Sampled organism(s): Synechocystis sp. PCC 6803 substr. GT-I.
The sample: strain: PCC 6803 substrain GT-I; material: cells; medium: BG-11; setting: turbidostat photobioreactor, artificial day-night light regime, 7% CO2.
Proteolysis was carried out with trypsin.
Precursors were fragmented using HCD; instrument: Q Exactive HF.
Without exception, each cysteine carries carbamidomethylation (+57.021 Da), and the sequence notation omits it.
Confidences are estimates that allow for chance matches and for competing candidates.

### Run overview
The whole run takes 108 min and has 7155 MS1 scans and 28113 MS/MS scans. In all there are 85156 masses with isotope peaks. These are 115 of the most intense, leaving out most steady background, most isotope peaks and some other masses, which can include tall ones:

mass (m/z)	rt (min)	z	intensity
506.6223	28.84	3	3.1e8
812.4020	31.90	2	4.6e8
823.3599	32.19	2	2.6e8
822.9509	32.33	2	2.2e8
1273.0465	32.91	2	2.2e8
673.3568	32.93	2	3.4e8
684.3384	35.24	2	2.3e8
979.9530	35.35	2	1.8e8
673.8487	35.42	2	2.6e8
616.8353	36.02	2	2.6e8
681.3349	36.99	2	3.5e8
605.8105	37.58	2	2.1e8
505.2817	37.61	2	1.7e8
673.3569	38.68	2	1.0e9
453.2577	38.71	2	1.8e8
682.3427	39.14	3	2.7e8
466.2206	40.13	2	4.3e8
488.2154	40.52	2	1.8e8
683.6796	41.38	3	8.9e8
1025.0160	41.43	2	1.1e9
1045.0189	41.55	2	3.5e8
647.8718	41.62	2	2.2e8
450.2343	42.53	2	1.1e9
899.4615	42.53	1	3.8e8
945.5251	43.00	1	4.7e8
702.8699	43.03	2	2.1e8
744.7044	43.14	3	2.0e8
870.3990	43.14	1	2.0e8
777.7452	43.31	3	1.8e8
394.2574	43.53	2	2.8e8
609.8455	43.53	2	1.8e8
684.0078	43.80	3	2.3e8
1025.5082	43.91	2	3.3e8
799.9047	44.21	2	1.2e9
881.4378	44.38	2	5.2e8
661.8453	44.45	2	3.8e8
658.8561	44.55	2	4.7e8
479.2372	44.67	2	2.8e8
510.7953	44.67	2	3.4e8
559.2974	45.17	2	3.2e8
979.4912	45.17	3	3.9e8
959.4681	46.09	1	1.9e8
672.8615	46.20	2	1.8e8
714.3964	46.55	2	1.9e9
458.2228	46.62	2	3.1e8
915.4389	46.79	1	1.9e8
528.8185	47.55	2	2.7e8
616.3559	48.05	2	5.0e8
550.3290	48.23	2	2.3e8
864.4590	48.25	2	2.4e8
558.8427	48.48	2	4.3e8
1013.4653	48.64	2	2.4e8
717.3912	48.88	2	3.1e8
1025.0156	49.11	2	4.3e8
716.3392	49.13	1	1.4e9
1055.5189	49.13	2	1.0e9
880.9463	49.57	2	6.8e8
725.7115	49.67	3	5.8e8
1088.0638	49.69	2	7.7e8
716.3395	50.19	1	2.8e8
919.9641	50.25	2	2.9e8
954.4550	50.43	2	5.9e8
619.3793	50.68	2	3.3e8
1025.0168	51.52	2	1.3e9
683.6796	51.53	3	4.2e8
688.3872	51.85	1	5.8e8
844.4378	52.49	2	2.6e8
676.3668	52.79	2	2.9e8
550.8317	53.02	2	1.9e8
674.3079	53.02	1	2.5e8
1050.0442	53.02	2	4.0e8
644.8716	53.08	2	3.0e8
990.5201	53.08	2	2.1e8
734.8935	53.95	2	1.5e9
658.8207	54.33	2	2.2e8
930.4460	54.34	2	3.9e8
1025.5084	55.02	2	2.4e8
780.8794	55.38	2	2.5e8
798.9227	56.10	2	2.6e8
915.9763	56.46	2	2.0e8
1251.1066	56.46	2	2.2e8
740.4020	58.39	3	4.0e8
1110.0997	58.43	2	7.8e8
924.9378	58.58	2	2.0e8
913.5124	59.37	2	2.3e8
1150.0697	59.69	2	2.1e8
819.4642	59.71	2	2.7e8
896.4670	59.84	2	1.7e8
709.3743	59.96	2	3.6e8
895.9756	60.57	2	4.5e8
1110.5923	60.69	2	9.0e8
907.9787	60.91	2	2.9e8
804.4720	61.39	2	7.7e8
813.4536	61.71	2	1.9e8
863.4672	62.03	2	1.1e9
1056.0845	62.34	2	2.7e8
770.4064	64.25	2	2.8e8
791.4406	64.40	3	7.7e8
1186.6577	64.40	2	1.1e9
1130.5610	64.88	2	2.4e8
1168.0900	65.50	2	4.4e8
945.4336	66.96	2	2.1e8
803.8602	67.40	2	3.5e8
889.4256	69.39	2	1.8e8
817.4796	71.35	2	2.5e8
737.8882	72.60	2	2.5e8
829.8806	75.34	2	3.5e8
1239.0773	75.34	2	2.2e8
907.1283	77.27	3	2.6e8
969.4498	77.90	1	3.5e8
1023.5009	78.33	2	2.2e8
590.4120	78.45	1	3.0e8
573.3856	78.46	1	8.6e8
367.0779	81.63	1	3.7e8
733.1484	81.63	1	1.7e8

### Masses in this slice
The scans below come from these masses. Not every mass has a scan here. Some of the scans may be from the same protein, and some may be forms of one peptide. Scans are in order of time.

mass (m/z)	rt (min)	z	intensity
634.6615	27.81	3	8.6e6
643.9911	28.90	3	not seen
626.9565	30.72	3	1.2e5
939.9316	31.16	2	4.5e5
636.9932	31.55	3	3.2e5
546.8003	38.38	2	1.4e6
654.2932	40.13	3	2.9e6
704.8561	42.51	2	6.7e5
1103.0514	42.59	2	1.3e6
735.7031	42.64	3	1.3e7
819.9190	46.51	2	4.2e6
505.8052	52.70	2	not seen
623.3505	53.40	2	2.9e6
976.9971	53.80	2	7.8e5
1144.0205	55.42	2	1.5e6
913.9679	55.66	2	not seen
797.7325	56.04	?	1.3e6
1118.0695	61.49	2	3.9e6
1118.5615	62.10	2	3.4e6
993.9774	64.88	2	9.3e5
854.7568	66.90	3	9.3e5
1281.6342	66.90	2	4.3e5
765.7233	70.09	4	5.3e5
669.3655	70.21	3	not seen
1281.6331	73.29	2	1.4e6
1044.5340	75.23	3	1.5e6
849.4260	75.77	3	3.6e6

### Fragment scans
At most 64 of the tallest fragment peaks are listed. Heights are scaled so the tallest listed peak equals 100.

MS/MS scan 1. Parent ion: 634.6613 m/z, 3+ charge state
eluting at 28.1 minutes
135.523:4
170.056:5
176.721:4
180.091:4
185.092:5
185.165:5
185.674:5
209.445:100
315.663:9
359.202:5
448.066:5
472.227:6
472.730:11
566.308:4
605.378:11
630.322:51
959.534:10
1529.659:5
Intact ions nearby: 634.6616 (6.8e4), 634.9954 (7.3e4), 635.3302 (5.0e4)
Peaks accounted for: [(359.20, "y3"), (630.32, "y6"), (315.66, "y6²⁺"), (472.23, "y9²⁺"), (605.38, "b6"), (959.53, "b10"), (185.17, "a2")]
Candidate: IVLAHAPGAEPSEPSSPSR (0.60)
Protein: NarL subfamily (sll0921, P74298), if the peptide is right

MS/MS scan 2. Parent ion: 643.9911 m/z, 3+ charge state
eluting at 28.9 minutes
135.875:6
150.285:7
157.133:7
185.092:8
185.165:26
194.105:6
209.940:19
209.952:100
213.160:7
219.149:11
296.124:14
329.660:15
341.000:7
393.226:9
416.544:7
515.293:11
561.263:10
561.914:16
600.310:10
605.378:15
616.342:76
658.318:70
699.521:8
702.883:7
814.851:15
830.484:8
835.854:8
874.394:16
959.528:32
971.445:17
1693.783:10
Peaks accounted for: [(194.11, "y3²⁺"), (561.26, "y5"), (658.32, "y6"), (329.66, "y6²⁺"), (874.39, "y8"), (971.45, "y9"), (213.16, "b2"), (605.38, "b6"), (830.48, "b9"), (959.53, "b10"), (185.17, "a2"), (393.23, "internal-LAHA")]
Candidate: IVLAHAPGAEPSEPSSPS[Formyl]R (0.15); else IVLAHAPGAEPSEPS[Formyl]SPSR (0.10); else IVLAHAPGAEPSEPSS[Formyl]PSR (0.10)
Protein: NarL subfamily (sll0921, P74298), if the peptide is right

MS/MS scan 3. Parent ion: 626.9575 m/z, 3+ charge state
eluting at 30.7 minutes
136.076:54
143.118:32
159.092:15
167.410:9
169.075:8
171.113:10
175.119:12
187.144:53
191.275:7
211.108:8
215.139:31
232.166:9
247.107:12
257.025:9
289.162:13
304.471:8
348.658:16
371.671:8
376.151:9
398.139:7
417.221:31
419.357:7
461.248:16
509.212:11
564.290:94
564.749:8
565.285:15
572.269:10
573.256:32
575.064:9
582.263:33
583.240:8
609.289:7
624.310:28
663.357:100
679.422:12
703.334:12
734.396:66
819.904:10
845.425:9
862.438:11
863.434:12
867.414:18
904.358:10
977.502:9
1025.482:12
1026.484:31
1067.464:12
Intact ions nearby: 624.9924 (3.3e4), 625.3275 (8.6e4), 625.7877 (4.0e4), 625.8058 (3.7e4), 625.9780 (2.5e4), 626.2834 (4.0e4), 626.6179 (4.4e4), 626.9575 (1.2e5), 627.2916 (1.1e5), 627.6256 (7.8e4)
Peaks accounted for: [(175.12, "y1"), (289.16, "y2"), (417.22, "y3"), (564.29, "y4"), (663.36, "y5"), (734.40, "y6"), (215.14, "b2"), (572.27, "b5"), (845.43, "y7-NH3"), (187.14, "a2"), (143.12, "internal-AV-CO"), (171.11, "internal-AV")]
Candidate: TLN[Deamidated]NQTDN[Deamidated]NQAVFQNR (0.15); else TLN[Deamidated]NQTDNN[Deamidated]QAVFQNR (0.15); else TLNN[Deamidated]QTDN[Deamidated]NQAVFQNR (0.15); else TLNN[Deamidated]QTDNN[Deamidated]QAVFQNR (0.10)
Protein: Slr1841 protein (slr1841, P73409), if the peptide is right

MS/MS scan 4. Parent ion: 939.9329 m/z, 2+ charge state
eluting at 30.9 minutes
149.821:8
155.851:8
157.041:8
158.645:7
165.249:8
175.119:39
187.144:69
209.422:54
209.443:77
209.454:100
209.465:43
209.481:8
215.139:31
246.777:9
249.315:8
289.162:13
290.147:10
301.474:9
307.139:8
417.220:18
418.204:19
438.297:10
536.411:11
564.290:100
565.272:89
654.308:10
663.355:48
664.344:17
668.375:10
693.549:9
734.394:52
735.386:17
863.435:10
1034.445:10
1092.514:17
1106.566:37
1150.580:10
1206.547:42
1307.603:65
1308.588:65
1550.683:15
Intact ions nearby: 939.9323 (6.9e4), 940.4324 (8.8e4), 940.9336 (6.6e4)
Peaks accounted for: [(175.12, "y1"), (290.15, "y2"), (418.20, "y3"), (565.27, "y4"), (664.34, "y5"), (735.39, "y6"), (863.44, "y7"), (1206.55, "y10"), (1307.60, "y11"), (654.31, "y11²⁺"), (1550.68, "y13"), (215.14, "b2"), (187.14, "a2")]
Candidate: TLNN[Deamidated]QTDNNQAVFQN[Deamidated]R (0.30); else TLNN[Deamidated]QTDNNQ[Deamidated]AVFQNR (0.20); else TLNN[Deamidated]QTDNNQAVFQ[Deamidated]NR (0.10); else TLNN[Deamidated]QTDN[Deamidated]NQAVFQNR (0.10)
Protein: Slr1841 protein (slr1841, P73409), if the peptide is right

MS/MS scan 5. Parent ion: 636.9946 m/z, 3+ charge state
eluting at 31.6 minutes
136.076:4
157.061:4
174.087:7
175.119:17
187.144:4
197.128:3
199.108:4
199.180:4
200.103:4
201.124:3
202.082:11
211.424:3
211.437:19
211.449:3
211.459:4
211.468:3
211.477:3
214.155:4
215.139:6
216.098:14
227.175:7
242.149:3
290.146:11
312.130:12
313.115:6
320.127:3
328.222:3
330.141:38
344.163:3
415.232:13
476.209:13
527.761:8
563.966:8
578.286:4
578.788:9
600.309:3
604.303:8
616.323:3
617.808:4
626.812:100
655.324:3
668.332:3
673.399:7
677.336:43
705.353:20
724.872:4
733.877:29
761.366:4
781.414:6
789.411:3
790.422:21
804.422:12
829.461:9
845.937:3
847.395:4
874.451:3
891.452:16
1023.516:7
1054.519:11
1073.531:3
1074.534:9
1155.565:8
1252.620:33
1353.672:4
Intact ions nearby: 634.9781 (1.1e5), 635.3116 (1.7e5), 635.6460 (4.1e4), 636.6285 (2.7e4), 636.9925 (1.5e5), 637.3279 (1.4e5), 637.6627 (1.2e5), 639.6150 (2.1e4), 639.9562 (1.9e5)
Peaks accounted for: [(175.12, "y1"), (290.15, "y2"), (476.21, "y4"), (604.30, "y5"), (705.35, "y6"), (804.42, "y7"), (891.45, "y8"), (1054.52, "y9"), (527.76, "y9²⁺"), (1155.57, "y10"), (578.29, "y10²⁺"), (1252.62, "y11"), (626.81, "y11²⁺"), (1353.67, "y12"), (677.34, "y12²⁺"), (733.88, "y13²⁺"), (790.42, "y14²⁺"), (202.08, "b2"), (330.14, "b3"), (617.81, "y11-H2O²⁺"), (668.33, "y12-H2O²⁺"), (724.87, "y13-H2O²⁺"), (781.41, "y14-H2O²⁺"), (845.94, "y15-NH3²⁺"), (312.13, "b3-H2O"), (313.12, "b3-NH3"), (174.09, "a2"), (187.14, "internal-LT-CO"), (197.13, "internal-LT-H2O"), (199.11, "internal-TP"), (199.18, "internal-IL-CO"), (201.12, "internal-VT"), (214.16, "internal-QI-CO"), (215.14, "internal-LT"), (216.10, "internal-SQ"), (227.18, "internal-IL"), (242.15, "internal-QI"), (328.22, "internal-ILT"), (136.08, "imm(Y)")]
Candidate: NSQILTPTYSVTKGEDR (0.99)
Protein: Membrane protein insertase YidC (yidC, P74155)

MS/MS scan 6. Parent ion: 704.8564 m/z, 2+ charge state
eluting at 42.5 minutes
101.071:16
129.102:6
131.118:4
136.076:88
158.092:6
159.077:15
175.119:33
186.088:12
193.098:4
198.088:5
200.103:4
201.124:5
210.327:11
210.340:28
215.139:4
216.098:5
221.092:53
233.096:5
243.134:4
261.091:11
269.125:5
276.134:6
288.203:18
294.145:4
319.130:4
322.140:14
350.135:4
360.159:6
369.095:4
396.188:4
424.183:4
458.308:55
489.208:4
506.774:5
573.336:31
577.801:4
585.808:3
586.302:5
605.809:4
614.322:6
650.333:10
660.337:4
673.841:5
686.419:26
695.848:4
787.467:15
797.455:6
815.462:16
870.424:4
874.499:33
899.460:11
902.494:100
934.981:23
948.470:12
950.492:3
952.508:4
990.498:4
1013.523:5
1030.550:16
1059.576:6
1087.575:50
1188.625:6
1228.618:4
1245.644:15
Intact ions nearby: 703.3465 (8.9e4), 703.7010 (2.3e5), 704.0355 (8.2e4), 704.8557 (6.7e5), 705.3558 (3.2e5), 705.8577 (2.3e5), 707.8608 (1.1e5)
Peaks accounted for: [(175.12, "y1"), (288.20, "y2"), (458.31, "y4"), (573.34, "y5"), (686.42, "y6"), (815.46, "y7"), (902.49, "y8"), (1030.55, "y9"), (1087.58, "y10"), (1188.63, "y11"), (1245.64, "y12"), (221.09, "b2"), (322.14, "b3"), (158.09, "y1-NH3"), (797.46, "y7-H2O"), (1013.52, "y9-NH3"), (506.77, "y9-H2O²⁺"), (585.81, "y11-H2O²⁺"), (586.30, "y11-NH3²⁺"), (1228.62, "y12-NH3"), (614.32, "y12-H2O²⁺"), (489.21, "b5-H2O"), (193.10, "a2"), (294.15, "a3"), (695.85, "prec-H2O²⁺"), (159.08, "internal-GT"), (186.09, "internal-GQ"), (198.09, "internal-QS-H2O"), (215.14, "internal-T[Formyl]L-CO"), (216.10, "internal-QS"), (243.13, "internal-T[Formyl]L"), (101.07, "imm(Q)"), (136.08, "imm(Y)")]
Candidate: YGTGQST[Formyl]LDGIIR (0.60); else YGTGQS[Formyl]TLDGIIR (0.30)
Protein: Adenosylhomocysteinase (ahcY, P74008)

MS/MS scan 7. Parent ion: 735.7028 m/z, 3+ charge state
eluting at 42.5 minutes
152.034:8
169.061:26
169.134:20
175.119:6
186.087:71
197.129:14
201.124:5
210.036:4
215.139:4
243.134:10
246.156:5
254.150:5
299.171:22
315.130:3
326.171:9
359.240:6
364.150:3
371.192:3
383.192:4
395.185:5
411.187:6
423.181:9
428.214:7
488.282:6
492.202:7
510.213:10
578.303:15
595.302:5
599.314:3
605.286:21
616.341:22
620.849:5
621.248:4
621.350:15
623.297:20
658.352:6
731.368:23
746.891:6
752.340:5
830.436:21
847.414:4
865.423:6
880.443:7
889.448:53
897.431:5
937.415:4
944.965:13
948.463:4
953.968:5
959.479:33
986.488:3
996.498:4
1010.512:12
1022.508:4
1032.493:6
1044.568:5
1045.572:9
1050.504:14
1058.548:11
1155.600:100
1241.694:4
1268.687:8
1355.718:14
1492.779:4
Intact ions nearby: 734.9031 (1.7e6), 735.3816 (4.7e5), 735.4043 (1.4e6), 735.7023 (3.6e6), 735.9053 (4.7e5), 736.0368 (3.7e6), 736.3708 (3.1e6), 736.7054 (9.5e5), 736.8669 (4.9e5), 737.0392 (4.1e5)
Peaks accounted for: [(175.12, "y1"), (246.16, "y2"), (359.24, "y3"), (488.28, "y4"), (616.34, "y5"), (731.37, "y6"), (830.44, "y7"), (959.48, "y8"), (1058.55, "y9"), (1155.60, "y10"), (578.30, "y10²⁺"), (1268.69, "y11"), (1355.72, "y12"), (1492.78, "y13"), (746.89, "y13²⁺"), (889.45, "y16²⁺"), (953.97, "y17²⁺"), (1010.51, "y18²⁺"), (186.09, "b2"), (299.17, "b3"), (428.21, "b4"), (937.42, "b9"), (1050.50, "b10"), (599.31, "y5-NH3"), (880.44, "y16-H2O²⁺"), (944.97, "y17-H2O²⁺"), (169.06, "b2-NH3"), (411.19, "b4-NH3"), (1032.49, "b10-H2O"), (1022.51, "a10"), (169.13, "internal-PV-CO"), (197.13, "internal-PV"), (201.12, "internal-SI"), (215.14, "internal-LE-CO"), (243.13, "internal-LE"), (326.17, "internal-PVE"), (371.19, "internal-QLE"), (423.18, "internal-PGMH"), (510.21, "internal-PGMHS"), (623.30, "internal-PGMHSI")]
Candidate: GQLEPGMHSIPVEVDQEIAR (0.99)
Protein: Adenosylhomocysteinase (ahcY, P74008)

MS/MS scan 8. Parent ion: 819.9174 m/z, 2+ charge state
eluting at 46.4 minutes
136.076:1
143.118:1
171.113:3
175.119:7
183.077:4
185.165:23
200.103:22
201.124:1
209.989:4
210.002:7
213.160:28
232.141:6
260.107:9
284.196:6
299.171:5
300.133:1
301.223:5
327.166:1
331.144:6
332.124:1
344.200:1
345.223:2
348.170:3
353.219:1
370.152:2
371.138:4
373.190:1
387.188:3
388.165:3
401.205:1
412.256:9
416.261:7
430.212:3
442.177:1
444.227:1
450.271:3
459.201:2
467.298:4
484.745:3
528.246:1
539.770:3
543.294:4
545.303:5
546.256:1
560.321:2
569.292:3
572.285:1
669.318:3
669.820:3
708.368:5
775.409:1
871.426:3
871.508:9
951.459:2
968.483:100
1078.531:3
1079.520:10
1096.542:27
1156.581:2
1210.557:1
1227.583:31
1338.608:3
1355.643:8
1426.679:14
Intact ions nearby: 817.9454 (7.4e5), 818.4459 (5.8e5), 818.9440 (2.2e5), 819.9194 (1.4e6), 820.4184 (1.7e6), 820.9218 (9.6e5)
Peaks accounted for: [(175.12, "y1"), (232.14, "y2"), (345.22, "y3"), (416.26, "y4"), (545.30, "y5"), (708.37, "y6"), (871.43, "y7"), (968.48, "y8"), (484.75, "y8²⁺"), (1096.54, "y9"), (1227.58, "y10"), (1355.64, "y11"), (1426.68, "y12"), (213.16, "b2"), (284.20, "b3"), (412.26, "b4"), (543.29, "b5"), (951.46, "y8-NH3"), (1078.53, "y9-H2O"), (1079.52, "y9-NH3"), (539.77, "y9-H2O²⁺"), (1210.56, "y10-NH3"), (1338.61, "y11-NH3"), (669.32, "y11-H2O²⁺"), (185.17, "a2"), (143.12, "internal-VA-CO"), (171.11, "internal-VA"), (200.10, "internal-AQ"), (260.11, "internal-QM"), (299.17, "internal-VAQ"), (331.14, "internal-AQM"), (388.17, "internal-QMQ"), (430.21, "internal-VAQM"), (459.20, "internal-AQMQ"), (136.08, "imm(Y)"), (669.82, "y11-H2O²⁺ M+1")]
Candidate: LVAQMQPYYEALGR (0.99)
Protein: Slr1535 protein (slr1535, P73420)

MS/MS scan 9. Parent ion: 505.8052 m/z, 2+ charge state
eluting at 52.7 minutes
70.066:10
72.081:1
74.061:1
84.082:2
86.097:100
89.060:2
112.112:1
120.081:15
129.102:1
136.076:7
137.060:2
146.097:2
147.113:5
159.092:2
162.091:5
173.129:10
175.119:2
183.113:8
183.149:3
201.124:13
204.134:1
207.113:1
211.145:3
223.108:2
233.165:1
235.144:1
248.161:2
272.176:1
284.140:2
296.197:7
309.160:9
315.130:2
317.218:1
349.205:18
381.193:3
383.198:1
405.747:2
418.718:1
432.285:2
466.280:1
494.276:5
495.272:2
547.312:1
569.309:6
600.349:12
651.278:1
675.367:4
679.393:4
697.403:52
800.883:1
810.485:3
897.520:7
Peaks accounted for: [(147.11, "y1"), (204.13, "y2"), (317.22, "y3"), (600.35, "y5"), (697.40, "y6"), (349.21, "y6²⁺"), (810.49, "y7"), (405.75, "y7²⁺"), (897.52, "y8"), (201.12, "b2"), (129.10, "y1-H2O"), (183.11, "b2-H2O"), (296.20, "b3-H2O"), (173.13, "a2"), (183.15, "internal-LP-CO"), (211.15, "internal-LP"), (284.14, "internal-PW"), (381.19, "internal-PPW"), (494.28, "internal-LPPW"), (70.07, "imm(P)"), (84.08, "imm(K-NH3)"), (86.10, "imm(L/I)"), (159.09, "imm(W)")]
Candidate: ISLPPWIGK (0.99)
Protein: Slr0698 protein (slr0698, Q55960)

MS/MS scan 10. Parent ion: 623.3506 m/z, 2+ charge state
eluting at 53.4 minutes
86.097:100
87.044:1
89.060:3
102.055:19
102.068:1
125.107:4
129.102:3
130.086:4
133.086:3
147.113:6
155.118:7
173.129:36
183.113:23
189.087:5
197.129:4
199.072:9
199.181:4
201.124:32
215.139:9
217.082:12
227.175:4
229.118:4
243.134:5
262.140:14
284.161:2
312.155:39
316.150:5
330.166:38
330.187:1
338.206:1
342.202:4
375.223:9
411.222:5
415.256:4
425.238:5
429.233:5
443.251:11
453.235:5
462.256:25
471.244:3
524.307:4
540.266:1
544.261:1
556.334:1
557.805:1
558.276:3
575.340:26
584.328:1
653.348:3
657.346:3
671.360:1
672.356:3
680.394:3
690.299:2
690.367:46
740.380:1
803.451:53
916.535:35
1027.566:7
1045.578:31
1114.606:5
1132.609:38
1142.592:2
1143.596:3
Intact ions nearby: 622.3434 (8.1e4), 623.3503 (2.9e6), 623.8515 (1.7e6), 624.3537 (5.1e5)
Peaks accounted for: [(147.11, "y1"), (262.14, "y2"), (375.22, "y3"), (462.26, "y4"), (575.34, "y5"), (690.37, "y6"), (803.45, "y7"), (916.54, "y8"), (1045.58, "y9"), (1132.61, "y10"), (201.12, "b2"), (330.17, "b3"), (443.25, "b4"), (556.33, "b5"), (671.36, "b6"), (129.10, "y1-H2O"), (130.09, "y1-NH3"), (672.36, "y6-H2O"), (1027.57, "y9-H2O"), (1114.61, "y10-H2O"), (557.81, "y10-H2O²⁺"), (183.11, "b2-H2O"), (312.16, "b3-H2O"), (425.24, "b4-H2O"), (653.35, "b6-H2O"), (173.13, "a2"), (415.26, "a4"), (189.09, "internal-SE-CO"), (199.07, "internal-SE-H2O"), (199.18, "internal-LL-CO"), (215.14, "internal-EL-CO"), (217.08, "internal-SE"), (227.18, "internal-LL"), (229.12, "internal-LD"), (243.13, "internal-EL"), (316.15, "internal-DLS"), (342.20, "internal-LLD"), (429.23, "internal-LDLS"), (471.24, "internal-ELLD"), (86.10, "imm(L/I)"), (102.06, "imm(E)")]
Candidate: LSELLDLSLDK (0.99)
Protein: Protein Thf1 (thf1, P73956)

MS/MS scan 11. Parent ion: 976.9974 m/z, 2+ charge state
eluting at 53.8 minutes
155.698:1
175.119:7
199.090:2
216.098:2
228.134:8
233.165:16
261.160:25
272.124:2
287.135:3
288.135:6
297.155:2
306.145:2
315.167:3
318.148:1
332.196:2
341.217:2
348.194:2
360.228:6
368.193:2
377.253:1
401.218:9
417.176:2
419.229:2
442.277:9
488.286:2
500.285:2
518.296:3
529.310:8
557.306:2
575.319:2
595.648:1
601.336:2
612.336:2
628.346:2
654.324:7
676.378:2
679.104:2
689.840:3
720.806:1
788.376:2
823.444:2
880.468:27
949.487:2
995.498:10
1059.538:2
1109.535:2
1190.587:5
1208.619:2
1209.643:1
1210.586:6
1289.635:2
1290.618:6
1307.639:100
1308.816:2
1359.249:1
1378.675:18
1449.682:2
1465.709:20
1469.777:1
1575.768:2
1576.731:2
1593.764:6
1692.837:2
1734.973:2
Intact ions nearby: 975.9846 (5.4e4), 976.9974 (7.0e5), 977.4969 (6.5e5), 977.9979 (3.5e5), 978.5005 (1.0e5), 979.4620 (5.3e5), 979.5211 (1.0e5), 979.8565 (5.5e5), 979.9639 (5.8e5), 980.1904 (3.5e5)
Peaks accounted for: [(175.12, "y1"), (442.28, "y4"), (529.31, "y5"), (676.38, "y6"), (823.44, "y7"), (880.47, "y8"), (995.50, "y9"), (1109.54, "y10"), (1210.59, "y11"), (1307.64, "y12"), (654.32, "y12²⁺"), (1378.68, "y13"), (689.84, "y13²⁺"), (1465.71, "y14"), (1593.76, "y15"), (1692.84, "y16"), (261.16, "b2"), (360.23, "b3"), (488.29, "b4"), (575.32, "b5"), (1289.64, "y12-H2O"), (1290.62, "y12-NH3"), (1575.77, "y15-H2O"), (1576.73, "y15-NH3"), (788.38, "y15-H2O²⁺"), (557.31, "b5-H2O"), (628.35, "b6-H2O"), (233.17, "a2"), (216.10, "internal-QS"), (228.13, "internal-VQ"), (287.14, "internal-QSA"), (297.16, "internal-VQS-H2O"), (315.17, "internal-VQS"), (341.22, "internal-LVQ")]
Candidate: FLVQSAPTNN[Deamidated]GFFSPAVR (0.99)
Protein: Iron-regulated protein (frpC, P73019)

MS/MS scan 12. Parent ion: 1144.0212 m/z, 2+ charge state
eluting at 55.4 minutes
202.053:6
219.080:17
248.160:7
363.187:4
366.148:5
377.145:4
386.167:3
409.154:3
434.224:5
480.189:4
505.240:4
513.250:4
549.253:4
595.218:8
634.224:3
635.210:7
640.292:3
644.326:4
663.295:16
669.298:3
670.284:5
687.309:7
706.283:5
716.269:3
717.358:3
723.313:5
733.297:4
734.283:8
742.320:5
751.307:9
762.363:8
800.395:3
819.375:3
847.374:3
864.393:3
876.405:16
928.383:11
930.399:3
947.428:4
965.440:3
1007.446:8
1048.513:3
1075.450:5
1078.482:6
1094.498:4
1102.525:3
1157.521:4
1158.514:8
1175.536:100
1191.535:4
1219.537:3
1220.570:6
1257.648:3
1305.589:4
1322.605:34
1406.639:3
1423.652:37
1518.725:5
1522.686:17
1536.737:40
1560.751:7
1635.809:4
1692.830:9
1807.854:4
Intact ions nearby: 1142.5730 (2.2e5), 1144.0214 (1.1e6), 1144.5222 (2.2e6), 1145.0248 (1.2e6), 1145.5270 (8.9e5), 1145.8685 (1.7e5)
Peaks accounted for: [(248.16, "y2"), (363.19, "y3"), (434.22, "y4"), (549.25, "y5"), (663.30, "y6"), (762.36, "y7"), (876.41, "y8"), (1007.45, "y9"), (1078.48, "y10"), (1175.54, "y11"), (1322.61, "y12"), (1423.65, "y13"), (1536.74, "y14"), (1635.81, "y15"), (1692.83, "y16"), (1807.85, "y17"), (219.08, "b2"), (366.15, "b3"), (480.19, "b4"), (595.22, "b5"), (751.31, "b7"), (864.39, "b8"), (965.44, "b9"), (1157.52, "y11-H2O"), (1158.51, "y11-NH3"), (1305.59, "y12-NH3"), (1518.73, "y14-H2O"), (634.22, "b6-H2O"), (635.21, "b6-NH3"), (687.31, "b7-CH4SO"), (733.30, "b7-H2O"), (734.28, "b7-NH3"), (800.40, "b8-CH4SO"), (847.37, "b8-NH3"), (947.43, "b9-H2O"), (1048.51, "b10-CH4SO"), (1094.50, "b10-H2O"), (1560.75, "b15-CH4SO"), (723.31, "a7"), (377.15, "internal-FND"), (386.17, "internal-NDGV"), (409.15, "internal-M[Oxidation]FN"), (513.25, "internal-PAMNV")]
Candidate: AM[Oxidation]FNDGVLTFPAMNVNDADTK (0.99)
Protein: Adenosylhomocysteinase (ahcY, P74008)

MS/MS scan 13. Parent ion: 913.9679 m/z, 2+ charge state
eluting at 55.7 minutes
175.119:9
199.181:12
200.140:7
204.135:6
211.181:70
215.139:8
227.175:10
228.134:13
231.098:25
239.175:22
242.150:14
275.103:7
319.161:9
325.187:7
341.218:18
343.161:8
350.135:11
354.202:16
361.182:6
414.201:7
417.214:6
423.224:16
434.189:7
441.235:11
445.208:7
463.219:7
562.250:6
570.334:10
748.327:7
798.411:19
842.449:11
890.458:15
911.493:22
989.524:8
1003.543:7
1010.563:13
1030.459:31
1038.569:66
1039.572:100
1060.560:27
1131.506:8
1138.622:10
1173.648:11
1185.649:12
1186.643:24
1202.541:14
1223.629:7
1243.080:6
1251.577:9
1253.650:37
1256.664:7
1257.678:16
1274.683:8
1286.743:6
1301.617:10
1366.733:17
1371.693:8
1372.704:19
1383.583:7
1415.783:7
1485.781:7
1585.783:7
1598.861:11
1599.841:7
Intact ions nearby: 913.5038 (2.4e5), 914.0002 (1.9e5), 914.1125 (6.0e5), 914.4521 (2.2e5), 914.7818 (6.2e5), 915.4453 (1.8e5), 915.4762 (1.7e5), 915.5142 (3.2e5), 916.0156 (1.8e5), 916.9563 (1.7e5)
Peaks accounted for: [(175.12, "y1"), (989.52, "y9"), (1223.63, "y11"), (1585.78, "y14"), (242.15, "b2")]
Candidate: LQFNTSFSGEDLLVTR (0.90)
Protein: Slr1841 protein (slr1841, P73409)
Likely also present: LINLDAFPVGTNPANIR/2 at m/z 913.00, with b2 227.18, b3 341.22, y5 570.33, y8 842.45, y10 1038.57, y13 1371.69

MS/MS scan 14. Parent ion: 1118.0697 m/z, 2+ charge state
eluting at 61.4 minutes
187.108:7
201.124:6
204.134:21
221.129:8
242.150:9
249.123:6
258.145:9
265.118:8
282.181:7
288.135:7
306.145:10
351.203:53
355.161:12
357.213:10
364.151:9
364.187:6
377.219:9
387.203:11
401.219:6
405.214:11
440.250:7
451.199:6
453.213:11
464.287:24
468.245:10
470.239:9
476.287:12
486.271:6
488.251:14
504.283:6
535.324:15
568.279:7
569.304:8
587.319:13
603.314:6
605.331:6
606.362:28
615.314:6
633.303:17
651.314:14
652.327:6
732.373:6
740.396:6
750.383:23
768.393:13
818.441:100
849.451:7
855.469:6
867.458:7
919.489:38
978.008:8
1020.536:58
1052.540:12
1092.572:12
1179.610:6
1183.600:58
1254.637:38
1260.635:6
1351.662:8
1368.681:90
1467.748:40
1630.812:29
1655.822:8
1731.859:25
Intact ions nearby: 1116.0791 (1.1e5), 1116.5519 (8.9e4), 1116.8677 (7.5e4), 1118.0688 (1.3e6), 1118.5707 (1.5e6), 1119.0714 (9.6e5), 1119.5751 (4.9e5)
Peaks accounted for: [(204.13, "y2"), (351.20, "y3"), (464.29, "y4"), (535.32, "y5"), (606.36, "y6"), (818.44, "y8"), (919.49, "y9"), (1020.54, "y10"), (1183.60, "y11"), (1254.64, "y12"), (1368.68, "y13"), (1467.75, "y14"), (1630.81, "y15"), (1731.86, "y16"), (187.11, "b2"), (357.21, "b4"), (504.28, "b5"), (605.33, "b6"), (768.39, "b7"), (867.46, "b8"), (1052.54, "b10"), (1351.66, "y13-NH3"), (282.18, "b3-H2O"), (486.27, "b5-H2O"), (587.32, "b6-H2O"), (750.38, "b7-H2O"), (849.45, "b8-H2O"), (476.29, "a5"), (740.40, "a7"), (201.12, "internal-SL"), (221.13, "internal-FT-CO"), (249.12, "internal-FT"), (258.15, "internal-SLG"), (265.12, "internal-TY"), (288.14, "internal-GFT-H2O"), (306.15, "internal-GFT"), (355.16, "internal-PDAA"), (364.19, "internal-TYV"), (405.21, "internal-SLGF"), (468.25, "internal-PDAAI"), (615.31, "internal-PDAAIF")]
Candidate: VSLGFTYVNAYTTPDAAIFGK (0.99)
Protein: Slr1841 protein (slr1841, P73409)

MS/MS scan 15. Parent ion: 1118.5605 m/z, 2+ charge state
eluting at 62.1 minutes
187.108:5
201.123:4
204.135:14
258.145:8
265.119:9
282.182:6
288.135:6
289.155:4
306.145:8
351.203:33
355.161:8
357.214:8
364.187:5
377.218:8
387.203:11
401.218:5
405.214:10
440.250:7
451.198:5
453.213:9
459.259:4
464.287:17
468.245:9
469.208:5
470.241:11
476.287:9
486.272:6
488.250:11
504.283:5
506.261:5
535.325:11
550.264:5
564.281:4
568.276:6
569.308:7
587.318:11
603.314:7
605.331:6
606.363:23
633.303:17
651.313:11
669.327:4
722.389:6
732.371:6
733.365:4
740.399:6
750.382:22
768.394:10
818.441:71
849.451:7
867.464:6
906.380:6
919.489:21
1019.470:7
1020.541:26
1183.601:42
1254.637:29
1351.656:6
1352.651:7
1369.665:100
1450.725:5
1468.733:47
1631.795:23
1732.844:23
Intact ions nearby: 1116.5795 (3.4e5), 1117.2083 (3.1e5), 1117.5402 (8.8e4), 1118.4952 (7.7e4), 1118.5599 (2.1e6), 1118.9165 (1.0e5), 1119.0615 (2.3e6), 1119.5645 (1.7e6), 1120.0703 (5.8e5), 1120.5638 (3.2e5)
Against scan 14, the neutral mass is about 0.98 Da heavier. Shared peaks include that scan's y4, y5, y6, y8, y9, y10, y11 and y12. Moved by the same mass: scan 14's y13 to 1369.67, y14 to 1468.73, y15 to 1631.80, y16 to 1732.84.
Peaks accounted for: [(204.14, "y2"), (351.20, "y3"), (464.29, "y4"), (535.33, "y5"), (606.36, "y6"), (818.44, "y8"), (919.49, "y9"), (1020.54, "y10"), (1183.60, "y11"), (1254.64, "y12"), (1369.67, "y13"), (1468.73, "y14"), (1631.80, "y15"), (1732.84, "y16"), (187.11, "b2"), (357.21, "b4"), (504.28, "b5"), (605.33, "b6"), (768.39, "b7"), (867.46, "b8"), (1351.66, "y13-H2O"), (1450.73, "y14-H2O"), (282.18, "b3-H2O"), (486.27, "b5-H2O"), (587.32, "b6-H2O"), (750.38, "b7-H2O"), (849.45, "b8-H2O"), (476.29, "a5"), (740.40, "a7"), (201.12, "internal-SL"), (258.15, "internal-SLG"), (265.12, "internal-TY"), (288.14, "internal-GFT-H2O"), (306.15, "internal-GFT"), (355.16, "internal-PDAA"), (364.19, "internal-TYV"), (405.21, "internal-SLGF"), (468.25, "internal-PDAAI"), (469.21, "internal-GFTY"), (1352.65, "y13-H2O M+1")]
Candidate: VSLGFTYVN[Deamidated]AYTTPDAAIFGK (0.99)
Protein: Slr1841 protein (slr1841, P73409)

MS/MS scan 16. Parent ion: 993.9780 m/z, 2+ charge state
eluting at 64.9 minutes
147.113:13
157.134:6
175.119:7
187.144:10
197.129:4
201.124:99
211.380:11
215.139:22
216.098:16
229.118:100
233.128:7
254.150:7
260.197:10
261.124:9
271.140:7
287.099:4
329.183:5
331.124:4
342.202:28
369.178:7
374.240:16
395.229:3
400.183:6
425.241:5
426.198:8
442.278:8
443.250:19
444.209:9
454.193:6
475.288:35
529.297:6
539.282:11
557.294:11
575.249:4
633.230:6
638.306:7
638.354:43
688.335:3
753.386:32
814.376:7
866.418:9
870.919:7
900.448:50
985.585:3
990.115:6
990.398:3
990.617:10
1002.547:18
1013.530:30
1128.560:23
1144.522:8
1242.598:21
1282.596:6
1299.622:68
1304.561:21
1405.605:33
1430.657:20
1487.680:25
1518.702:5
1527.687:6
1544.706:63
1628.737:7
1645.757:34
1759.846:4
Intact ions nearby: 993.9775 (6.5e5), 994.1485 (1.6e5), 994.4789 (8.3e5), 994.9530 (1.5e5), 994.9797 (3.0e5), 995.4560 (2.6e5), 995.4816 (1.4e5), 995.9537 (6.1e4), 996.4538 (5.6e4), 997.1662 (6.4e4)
Peaks accounted for: [(147.11, "y1"), (260.20, "y2"), (374.24, "y3"), (475.29, "y4"), (638.35, "y5"), (753.39, "y6"), (900.45, "y7"), (1013.53, "y8"), (1128.56, "y9"), (1242.60, "y10"), (1299.62, "y11"), (1430.66, "y12"), (1487.68, "y13"), (1544.71, "y14"), (1645.76, "y15"), (229.12, "b2"), (342.20, "b3"), (443.25, "b4"), (557.29, "b6"), (688.34, "b7"), (1282.60, "y11-NH3"), (1527.69, "y14-NH3"), (1628.74, "y15-NH3"), (814.38, "y15-H2O²⁺"), (870.92, "y16-H2O²⁺"), (425.24, "b4-H2O"), (539.28, "b6-H2O"), (201.12, "a2"), (529.30, "a6"), (187.14, "internal-LT-CO"), (197.13, "internal-LT-H2O"), (215.14, "internal-LT"), (216.10, "internal-TN"), (287.10, "internal-GND"), (329.18, "internal-TNL"), (400.18, "internal-GNDL")]
Candidate: DILTGGMGNDLFDYTNLK (0.99)
Protein: Iron-regulated protein (frpC, P73019)
Likely also present: AIGDNLTCMFIDQGFMR/2 at m/z 994.96, with y1 175.12, y5 638.31, y7 866.42, y9 1144.52, y10 1304.56, y11 1405.61

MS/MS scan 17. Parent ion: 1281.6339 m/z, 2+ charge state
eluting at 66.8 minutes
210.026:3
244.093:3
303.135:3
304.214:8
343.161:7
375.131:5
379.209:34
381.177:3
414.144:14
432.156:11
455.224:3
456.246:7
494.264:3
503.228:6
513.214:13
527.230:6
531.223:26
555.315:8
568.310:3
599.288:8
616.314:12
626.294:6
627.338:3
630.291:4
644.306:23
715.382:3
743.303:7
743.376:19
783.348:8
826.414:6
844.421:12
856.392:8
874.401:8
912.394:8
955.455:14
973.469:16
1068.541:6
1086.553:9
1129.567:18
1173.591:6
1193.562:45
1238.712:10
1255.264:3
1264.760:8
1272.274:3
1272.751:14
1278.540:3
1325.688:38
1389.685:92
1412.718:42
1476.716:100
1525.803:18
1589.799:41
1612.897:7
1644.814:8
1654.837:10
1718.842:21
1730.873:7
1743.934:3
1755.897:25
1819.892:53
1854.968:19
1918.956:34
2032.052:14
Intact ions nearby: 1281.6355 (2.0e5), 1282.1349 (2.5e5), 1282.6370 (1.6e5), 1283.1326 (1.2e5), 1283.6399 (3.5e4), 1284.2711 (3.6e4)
Peaks accounted for: [(379.21, "y3"), (783.35, "y7"), (912.39, "y8"), (1193.56, "y11"), (1389.69, "y13"), (1476.72, "y14"), (1589.80, "y15"), (1718.84, "y16"), (1819.89, "y17"), (1918.96, "y18"), (2032.05, "y19"), (432.16, "b5"), (531.22, "b6"), (644.31, "b7"), (743.38, "b8"), (844.42, "b9"), (973.47, "b10"), (1086.55, "b11"), (1173.59, "b12"), (1129.57, "y11-CH4SO"), (1325.69, "y13-CH4SO"), (1412.72, "y14-CH4SO"), (1525.80, "y15-CH4SO"), (1654.84, "y16-CH4SO"), (1755.90, "y17-CH4SO"), (1854.97, "y18-CH4SO"), (414.14, "b5-H2O"), (513.21, "b6-H2O"), (626.29, "b7-H2O"), (826.41, "b9-H2O"), (955.46, "b10-H2O"), (1068.54, "b11-H2O"), (503.23, "a6"), (616.31, "a7"), (715.38, "a8"), (244.09, "internal-GAD"), (343.16, "internal-GADV"), (375.13, "internal-MGAD")]
Candidate: GMGADVIVTEISPVPAIEAAM[Oxidation]DGFR (0.99)
Protein: Adenosylhomocysteinase (ahcY, P74008)

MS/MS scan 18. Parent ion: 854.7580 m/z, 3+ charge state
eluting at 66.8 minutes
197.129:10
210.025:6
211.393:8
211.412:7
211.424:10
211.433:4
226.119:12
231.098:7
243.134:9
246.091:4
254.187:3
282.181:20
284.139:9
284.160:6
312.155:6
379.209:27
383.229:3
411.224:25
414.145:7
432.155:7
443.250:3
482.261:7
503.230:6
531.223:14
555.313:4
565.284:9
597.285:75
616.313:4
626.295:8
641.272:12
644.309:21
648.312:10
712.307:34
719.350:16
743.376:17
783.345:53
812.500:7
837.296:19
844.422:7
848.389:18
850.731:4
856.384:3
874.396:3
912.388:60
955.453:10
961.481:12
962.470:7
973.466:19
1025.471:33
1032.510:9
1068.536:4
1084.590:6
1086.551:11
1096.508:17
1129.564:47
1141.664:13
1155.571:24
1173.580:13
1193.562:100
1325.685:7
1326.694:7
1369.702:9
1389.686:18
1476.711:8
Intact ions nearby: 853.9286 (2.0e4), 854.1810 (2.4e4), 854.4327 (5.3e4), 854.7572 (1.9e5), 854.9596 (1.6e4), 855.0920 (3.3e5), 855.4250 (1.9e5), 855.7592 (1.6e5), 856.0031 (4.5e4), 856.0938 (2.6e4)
Same neutral mass as scan 17, in a different charge state and at about the same time. Shared peaks include that scan's b11, b12, y3, y7, y8, y11, y13 and y14.
Peaks accounted for: [(379.21, "y3"), (641.27, "y5"), (712.31, "y6"), (783.35, "y7"), (912.39, "y8"), (1025.47, "y9"), (1096.51, "y10"), (1193.56, "y11"), (597.29, "y11²⁺"), (1389.69, "y13"), (1476.71, "y14"), (246.09, "b3"), (432.16, "b5"), (531.22, "b6"), (644.31, "b7"), (743.38, "b8"), (844.42, "b9"), (973.47, "b10"), (1086.55, "b11"), (1173.58, "b12"), (1369.70, "b14"), (648.31, "y6-CH4SO"), (719.35, "y7-CH4SO"), (848.39, "y8-CH4SO"), (1032.51, "y10-CH4SO"), (1129.56, "y11-CH4SO"), (565.28, "y11-CH4SO²⁺"), (1325.69, "y13-CH4SO"), (414.15, "b5-H2O"), (626.30, "b7-H2O"), (955.45, "b10-H2O"), (1068.54, "b11-H2O"), (1155.57, "b12-H2O"), (503.23, "a6"), (616.31, "a7"), (197.13, "internal-PV"), (231.10, "internal-TE"), (243.13, "internal-EI"), (282.18, "internal-PAI"), (284.16, "internal-SPV"), (411.22, "internal-PAIE"), (443.25, "internal-IVTE"), (482.26, "internal-PAIEA"), (1326.69, "y13-CH4SO M+1")]
Candidate: GMGADVIVTEISPVPAIEAAM[Oxidation]DGFR (0.99)
Protein: Adenosylhomocysteinase (ahcY, P74008)

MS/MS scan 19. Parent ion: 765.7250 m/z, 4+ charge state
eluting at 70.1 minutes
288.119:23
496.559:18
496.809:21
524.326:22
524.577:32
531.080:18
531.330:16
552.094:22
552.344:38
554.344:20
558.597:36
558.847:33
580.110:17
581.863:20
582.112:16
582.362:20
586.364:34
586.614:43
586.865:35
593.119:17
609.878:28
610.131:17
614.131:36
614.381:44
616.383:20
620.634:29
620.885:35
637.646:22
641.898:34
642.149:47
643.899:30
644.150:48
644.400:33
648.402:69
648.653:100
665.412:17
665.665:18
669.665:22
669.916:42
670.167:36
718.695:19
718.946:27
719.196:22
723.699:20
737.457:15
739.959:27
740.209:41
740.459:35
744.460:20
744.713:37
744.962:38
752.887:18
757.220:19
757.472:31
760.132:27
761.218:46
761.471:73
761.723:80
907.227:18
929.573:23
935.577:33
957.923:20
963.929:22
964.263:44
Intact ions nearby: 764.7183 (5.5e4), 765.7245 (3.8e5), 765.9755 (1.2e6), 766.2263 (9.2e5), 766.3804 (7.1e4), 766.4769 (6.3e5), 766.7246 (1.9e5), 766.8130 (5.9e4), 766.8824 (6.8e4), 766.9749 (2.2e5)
Peaks accounted for: no assignments
Candidate: unassigned

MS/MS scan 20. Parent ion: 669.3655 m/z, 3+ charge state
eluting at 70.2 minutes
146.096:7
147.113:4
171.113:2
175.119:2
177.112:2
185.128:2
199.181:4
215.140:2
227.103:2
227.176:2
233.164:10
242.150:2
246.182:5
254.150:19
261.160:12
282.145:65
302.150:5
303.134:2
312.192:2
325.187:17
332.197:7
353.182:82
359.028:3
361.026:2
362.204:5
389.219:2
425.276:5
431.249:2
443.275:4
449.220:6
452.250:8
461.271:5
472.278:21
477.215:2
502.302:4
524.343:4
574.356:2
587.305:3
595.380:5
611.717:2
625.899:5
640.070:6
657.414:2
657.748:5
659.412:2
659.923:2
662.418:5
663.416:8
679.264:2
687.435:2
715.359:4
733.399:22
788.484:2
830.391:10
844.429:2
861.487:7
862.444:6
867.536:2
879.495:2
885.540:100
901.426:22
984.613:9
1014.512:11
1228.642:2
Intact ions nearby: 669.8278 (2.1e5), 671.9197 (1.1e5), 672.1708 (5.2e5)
Peaks accounted for: [(147.11, "y1"), (246.18, "y2"), (472.28, "y4"), (587.31, "y5"), (715.36, "y6"), (830.39, "y7"), (901.43, "y8"), (1014.51, "y9"), (1228.64, "y11"), (261.16, "b2"), (332.20, "b3"), (502.30, "b5"), (879.50, "b8"), (861.49, "b8-H2O"), (233.16, "a2"), (242.15, "internal-AIG"), (389.22, "internal-FAIG")]
Candidate: LFAIGLYTLLADQDPEVK (0.99)
Protein: Protein Thf1 (thf1, P73956)

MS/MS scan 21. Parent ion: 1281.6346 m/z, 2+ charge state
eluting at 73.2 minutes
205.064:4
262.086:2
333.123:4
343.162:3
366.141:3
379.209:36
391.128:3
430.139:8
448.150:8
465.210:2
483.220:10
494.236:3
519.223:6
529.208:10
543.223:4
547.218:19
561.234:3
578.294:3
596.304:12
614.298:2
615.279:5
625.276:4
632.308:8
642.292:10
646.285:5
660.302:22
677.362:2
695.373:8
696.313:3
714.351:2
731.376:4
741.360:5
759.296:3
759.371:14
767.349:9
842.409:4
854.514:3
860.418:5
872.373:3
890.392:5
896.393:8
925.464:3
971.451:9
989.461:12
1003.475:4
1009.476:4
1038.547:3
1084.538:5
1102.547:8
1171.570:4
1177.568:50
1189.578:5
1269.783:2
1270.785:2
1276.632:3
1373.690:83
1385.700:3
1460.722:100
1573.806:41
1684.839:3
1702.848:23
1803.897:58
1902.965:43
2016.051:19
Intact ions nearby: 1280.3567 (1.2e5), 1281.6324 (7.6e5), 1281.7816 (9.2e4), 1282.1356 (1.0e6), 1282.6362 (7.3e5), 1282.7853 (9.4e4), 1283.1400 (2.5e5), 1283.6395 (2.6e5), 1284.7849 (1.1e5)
Peaks accounted for: [(379.21, "y3"), (494.24, "y4"), (625.28, "y5"), (696.31, "y6"), (767.35, "y7"), (896.39, "y8"), (1009.48, "y9"), (1177.57, "y11"), (1276.63, "y12"), (1373.69, "y13"), (1460.72, "y14"), (1573.81, "y15"), (1702.85, "y16"), (1803.90, "y17"), (1902.97, "y18"), (2016.05, "y19"), (205.06, "b2"), (262.09, "b3"), (333.12, "b4"), (448.15, "b5"), (547.22, "b6"), (660.30, "b7"), (759.37, "b8"), (860.42, "b9"), (989.46, "b10"), (1102.55, "b11"), (1189.58, "b12"), (1385.70, "b14"), (1684.84, "y16-H2O"), (430.14, "b5-H2O"), (483.22, "b6-CH4SO"), (529.21, "b6-H2O"), (596.30, "b7-CH4SO"), (642.29, "b7-H2O"), (695.37, "b8-CH4SO"), (741.36, "b8-H2O"), (842.41, "b9-H2O"), (925.46, "b10-CH4SO"), (971.45, "b10-H2O"), (1038.55, "b11-CH4SO"), (1084.54, "b11-H2O"), (1171.57, "b12-H2O"), (519.22, "a6"), (632.31, "a7"), (731.38, "a8"), (343.16, "internal-GADV"), (391.13, "internal-M[Oxidation]GAD")]
Candidate: GM[Oxidation]GADVIVTEISPVPAIEAAMDGFR (0.99)
Protein: Adenosylhomocysteinase (ahcY, P74008)

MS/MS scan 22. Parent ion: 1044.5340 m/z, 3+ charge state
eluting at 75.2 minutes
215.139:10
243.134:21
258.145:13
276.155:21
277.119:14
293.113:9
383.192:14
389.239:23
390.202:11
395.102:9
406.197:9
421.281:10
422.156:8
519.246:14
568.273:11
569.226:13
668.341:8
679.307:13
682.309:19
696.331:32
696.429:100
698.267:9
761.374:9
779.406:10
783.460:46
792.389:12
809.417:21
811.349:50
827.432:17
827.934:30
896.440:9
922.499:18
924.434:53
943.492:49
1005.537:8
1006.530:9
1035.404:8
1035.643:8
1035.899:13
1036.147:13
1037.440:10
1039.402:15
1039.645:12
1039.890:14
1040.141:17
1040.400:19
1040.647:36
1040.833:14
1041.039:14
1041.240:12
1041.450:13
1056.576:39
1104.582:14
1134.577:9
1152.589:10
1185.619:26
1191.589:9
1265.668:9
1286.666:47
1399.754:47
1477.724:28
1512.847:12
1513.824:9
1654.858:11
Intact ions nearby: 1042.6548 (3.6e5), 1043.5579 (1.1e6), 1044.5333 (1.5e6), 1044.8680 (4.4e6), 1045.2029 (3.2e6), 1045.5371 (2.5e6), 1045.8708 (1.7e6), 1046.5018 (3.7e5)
Peaks accounted for: [(276.16, "y2"), (389.24, "y3"), (696.43, "y6"), (783.46, "y7"), (943.49, "y8"), (1056.58, "y9"), (1185.62, "y10"), (1286.67, "y11"), (1399.75, "y12"), (1512.85, "y13"), (1104.58, "y20²⁺"), (243.13, "b2"), (390.20, "b3"), (519.25, "b4"), (682.31, "b5"), (811.35, "b6"), (924.43, "b7"), (1191.59, "b10"), (258.15, "y2-H2O"), (215.14, "a2"), (896.44, "a7"), (277.12, "internal-EF"), (293.11, "internal-EY"), (383.19, "internal-PAVD"), (406.20, "internal-YEI"), (421.28, "internal-PPLI"), (422.16, "internal-EYE"), (568.27, "internal-PAVDAN"), (569.23, "internal-EFEY")]
Candidate: LEFEYEIPAVDANQILTELCSPPLIEK (0.99)
Protein: Slr0698 protein (slr0698, Q55960)

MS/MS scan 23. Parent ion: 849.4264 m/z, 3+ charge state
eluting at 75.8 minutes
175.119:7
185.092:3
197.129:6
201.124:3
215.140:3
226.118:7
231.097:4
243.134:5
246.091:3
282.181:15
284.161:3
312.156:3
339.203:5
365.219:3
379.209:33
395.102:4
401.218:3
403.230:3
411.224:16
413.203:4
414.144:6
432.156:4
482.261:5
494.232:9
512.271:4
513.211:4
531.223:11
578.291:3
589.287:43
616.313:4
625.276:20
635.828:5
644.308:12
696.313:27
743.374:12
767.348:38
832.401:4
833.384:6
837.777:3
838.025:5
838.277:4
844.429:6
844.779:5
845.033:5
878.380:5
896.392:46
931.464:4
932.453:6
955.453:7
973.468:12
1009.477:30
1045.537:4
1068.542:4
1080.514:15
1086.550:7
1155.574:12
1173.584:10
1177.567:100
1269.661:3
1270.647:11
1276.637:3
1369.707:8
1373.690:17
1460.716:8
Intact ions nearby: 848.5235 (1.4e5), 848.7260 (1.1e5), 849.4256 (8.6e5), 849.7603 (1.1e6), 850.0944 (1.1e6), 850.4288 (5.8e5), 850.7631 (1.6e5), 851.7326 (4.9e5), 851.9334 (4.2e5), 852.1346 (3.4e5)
Compared with scan 18, this peptide measures about 15.99 Da lighter. The peaks in common include scan 18's b7, b8, b9, b10, b11, b12, b14 and y3. Moved by the same mass: that scan's y5 to 625.28, y6 to 696.31, y7 to 767.35, y8 to 896.39, y9 to 1009.48.
Peaks accounted for: [(175.12, "y1"), (379.21, "y3"), (494.23, "y4"), (625.28, "y5"), (696.31, "y6"), (767.35, "y7"), (896.39, "y8"), (1009.48, "y9"), (1080.51, "y10"), (1177.57, "y11"), (589.29, "y11²⁺"), (1276.64, "y12"), (1373.69, "y13"), (1460.72, "y14"), (246.09, "b3"), (432.16, "b5"), (531.22, "b6"), (644.31, "b7"), (743.37, "b8"), (844.43, "b9"), (973.47, "b10"), (1086.55, "b11"), (1173.58, "b12"), (1369.71, "b14"), (878.38, "y8-H2O"), (414.14, "b5-H2O"), (513.21, "b6-H2O"), (955.45, "b10-H2O"), (1068.54, "b11-H2O"), (1155.57, "b12-H2O"), (616.31, "a7"), (185.09, "internal-SP"), (197.13, "internal-PV"), (201.12, "internal-VT"), (215.14, "internal-EI-CO"), (231.10, "internal-TE"), (243.13, "internal-EI"), (282.18, "internal-PAI"), (284.16, "internal-SPV"), (365.22, "internal-PVPA"), (411.22, "internal-PAIE"), (482.26, "internal-PAIEA")]
Candidate: GMGADVIVTEISPVPAIEAAMDGFR (0.99)
Protein: Adenosylhomocysteinase (ahcY, P74008)

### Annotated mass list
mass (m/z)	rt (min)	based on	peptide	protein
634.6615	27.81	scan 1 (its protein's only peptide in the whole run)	IVLAHAPGAEPSEPSSPSR (uncertain)	NarL subfamily (P74298), if the peptide is right (rests on one peptide)
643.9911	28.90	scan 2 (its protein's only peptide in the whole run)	IVLAHAPGAEPSEPSSPS[Formyl]R (only a guess)	NarL subfamily (P74298), if the peptide is right (rests on one peptide)
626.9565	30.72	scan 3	TLN[Deamidated]NQTDN[Deamidated]NQAVFQNR (only a guess)	Slr1841 protein (P73409), if the peptide is right
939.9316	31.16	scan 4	TLNN[Deamidated]QTDNNQAVFQN[Deamidated]R (only a guess)	Slr1841 protein (P73409), if the peptide is right
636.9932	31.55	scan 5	NSQILTPTYSVTKGEDR	yidC
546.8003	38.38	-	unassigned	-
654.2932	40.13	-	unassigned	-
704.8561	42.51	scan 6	YGTGQST[Formyl]LDGIIR (site uncertain)	ahcY
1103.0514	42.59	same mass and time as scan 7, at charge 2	GQLEPGMHSIPVEVDQEIAR	ahcY
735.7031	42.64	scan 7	GQLEPGMHSIPVEVDQEIAR	ahcY
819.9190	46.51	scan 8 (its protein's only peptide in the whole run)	LVAQMQPYYEALGR	Slr1535 protein (P73420) (rests on one peptide)
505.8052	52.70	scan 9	ISLPPWIGK	Slr0698 protein (Q55960)
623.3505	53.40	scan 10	LSELLDLSLDK	thf1
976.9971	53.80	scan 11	FLVQSAPTNN[Deamidated]GFFSPAVR	frpC
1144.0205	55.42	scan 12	AM[Oxidation]FNDGVLTFPAMNVNDADTK	ahcY
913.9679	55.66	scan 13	LQFNTSFSGEDLLVTR	Slr1841 protein (P73409)
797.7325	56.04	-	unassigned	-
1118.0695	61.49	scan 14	VSLGFTYVNAYTTPDAAIFGK	Slr1841 protein (P73409)
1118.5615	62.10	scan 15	VSLGFTYVN[Deamidated]AYTTPDAAIFGK	Slr1841 protein (P73409)
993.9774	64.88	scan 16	DILTGGMGNDLFDYTNLK	frpC
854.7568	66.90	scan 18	GMGADVIVTEISPVPAIEAAM[Oxidation]DGFR	ahcY
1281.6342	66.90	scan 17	GMGADVIVTEISPVPAIEAAM[Oxidation]DGFR	ahcY
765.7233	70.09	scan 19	unassigned	-
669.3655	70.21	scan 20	LFAIGLYTLLADQDPEVK	thf1
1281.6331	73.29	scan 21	GM[Oxidation]GADVIVTEISPVPAIEAAMDGFR	ahcY
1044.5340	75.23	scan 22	LEFEYEIPAVDANQILTELCSPPLIEK	Slr0698 protein (Q55960)
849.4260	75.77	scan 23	GMGADVIVTEISPVPAIEAAMDGFR	ahcY

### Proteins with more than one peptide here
- Scans 6, 7, 12, 17, 18, 21 and 23: 4 peptides of Adenosylhomocysteinase (ahcY, P74008). These scans cover residues 167-187, 194-206, 235-259 and 378-397 of its 425 residues.
- Scans 9 and 22: 2 peptides of Slr0698 protein (slr0698, Q55960). These scans cover residues 61-87 and 125-133 of its 154 residues.
- Scans 10 and 20: 2 peptides of Protein Thf1 (thf1, P73956). These scans cover residues 143-160 and 173-183 of its 240 residues.
- Scans 11 and 16: 2 peptides of Iron-regulated protein (frpC, P73019). These scans cover residues 451-468 and 497-514 of its 591 residues.
- Scans 13, 14 and 15: 2 peptides of Slr1841 protein (slr1841, P73409). These scans cover residues 207-222 and 417-437 of its 630 residues. Scans 3 and 4 may belong here too.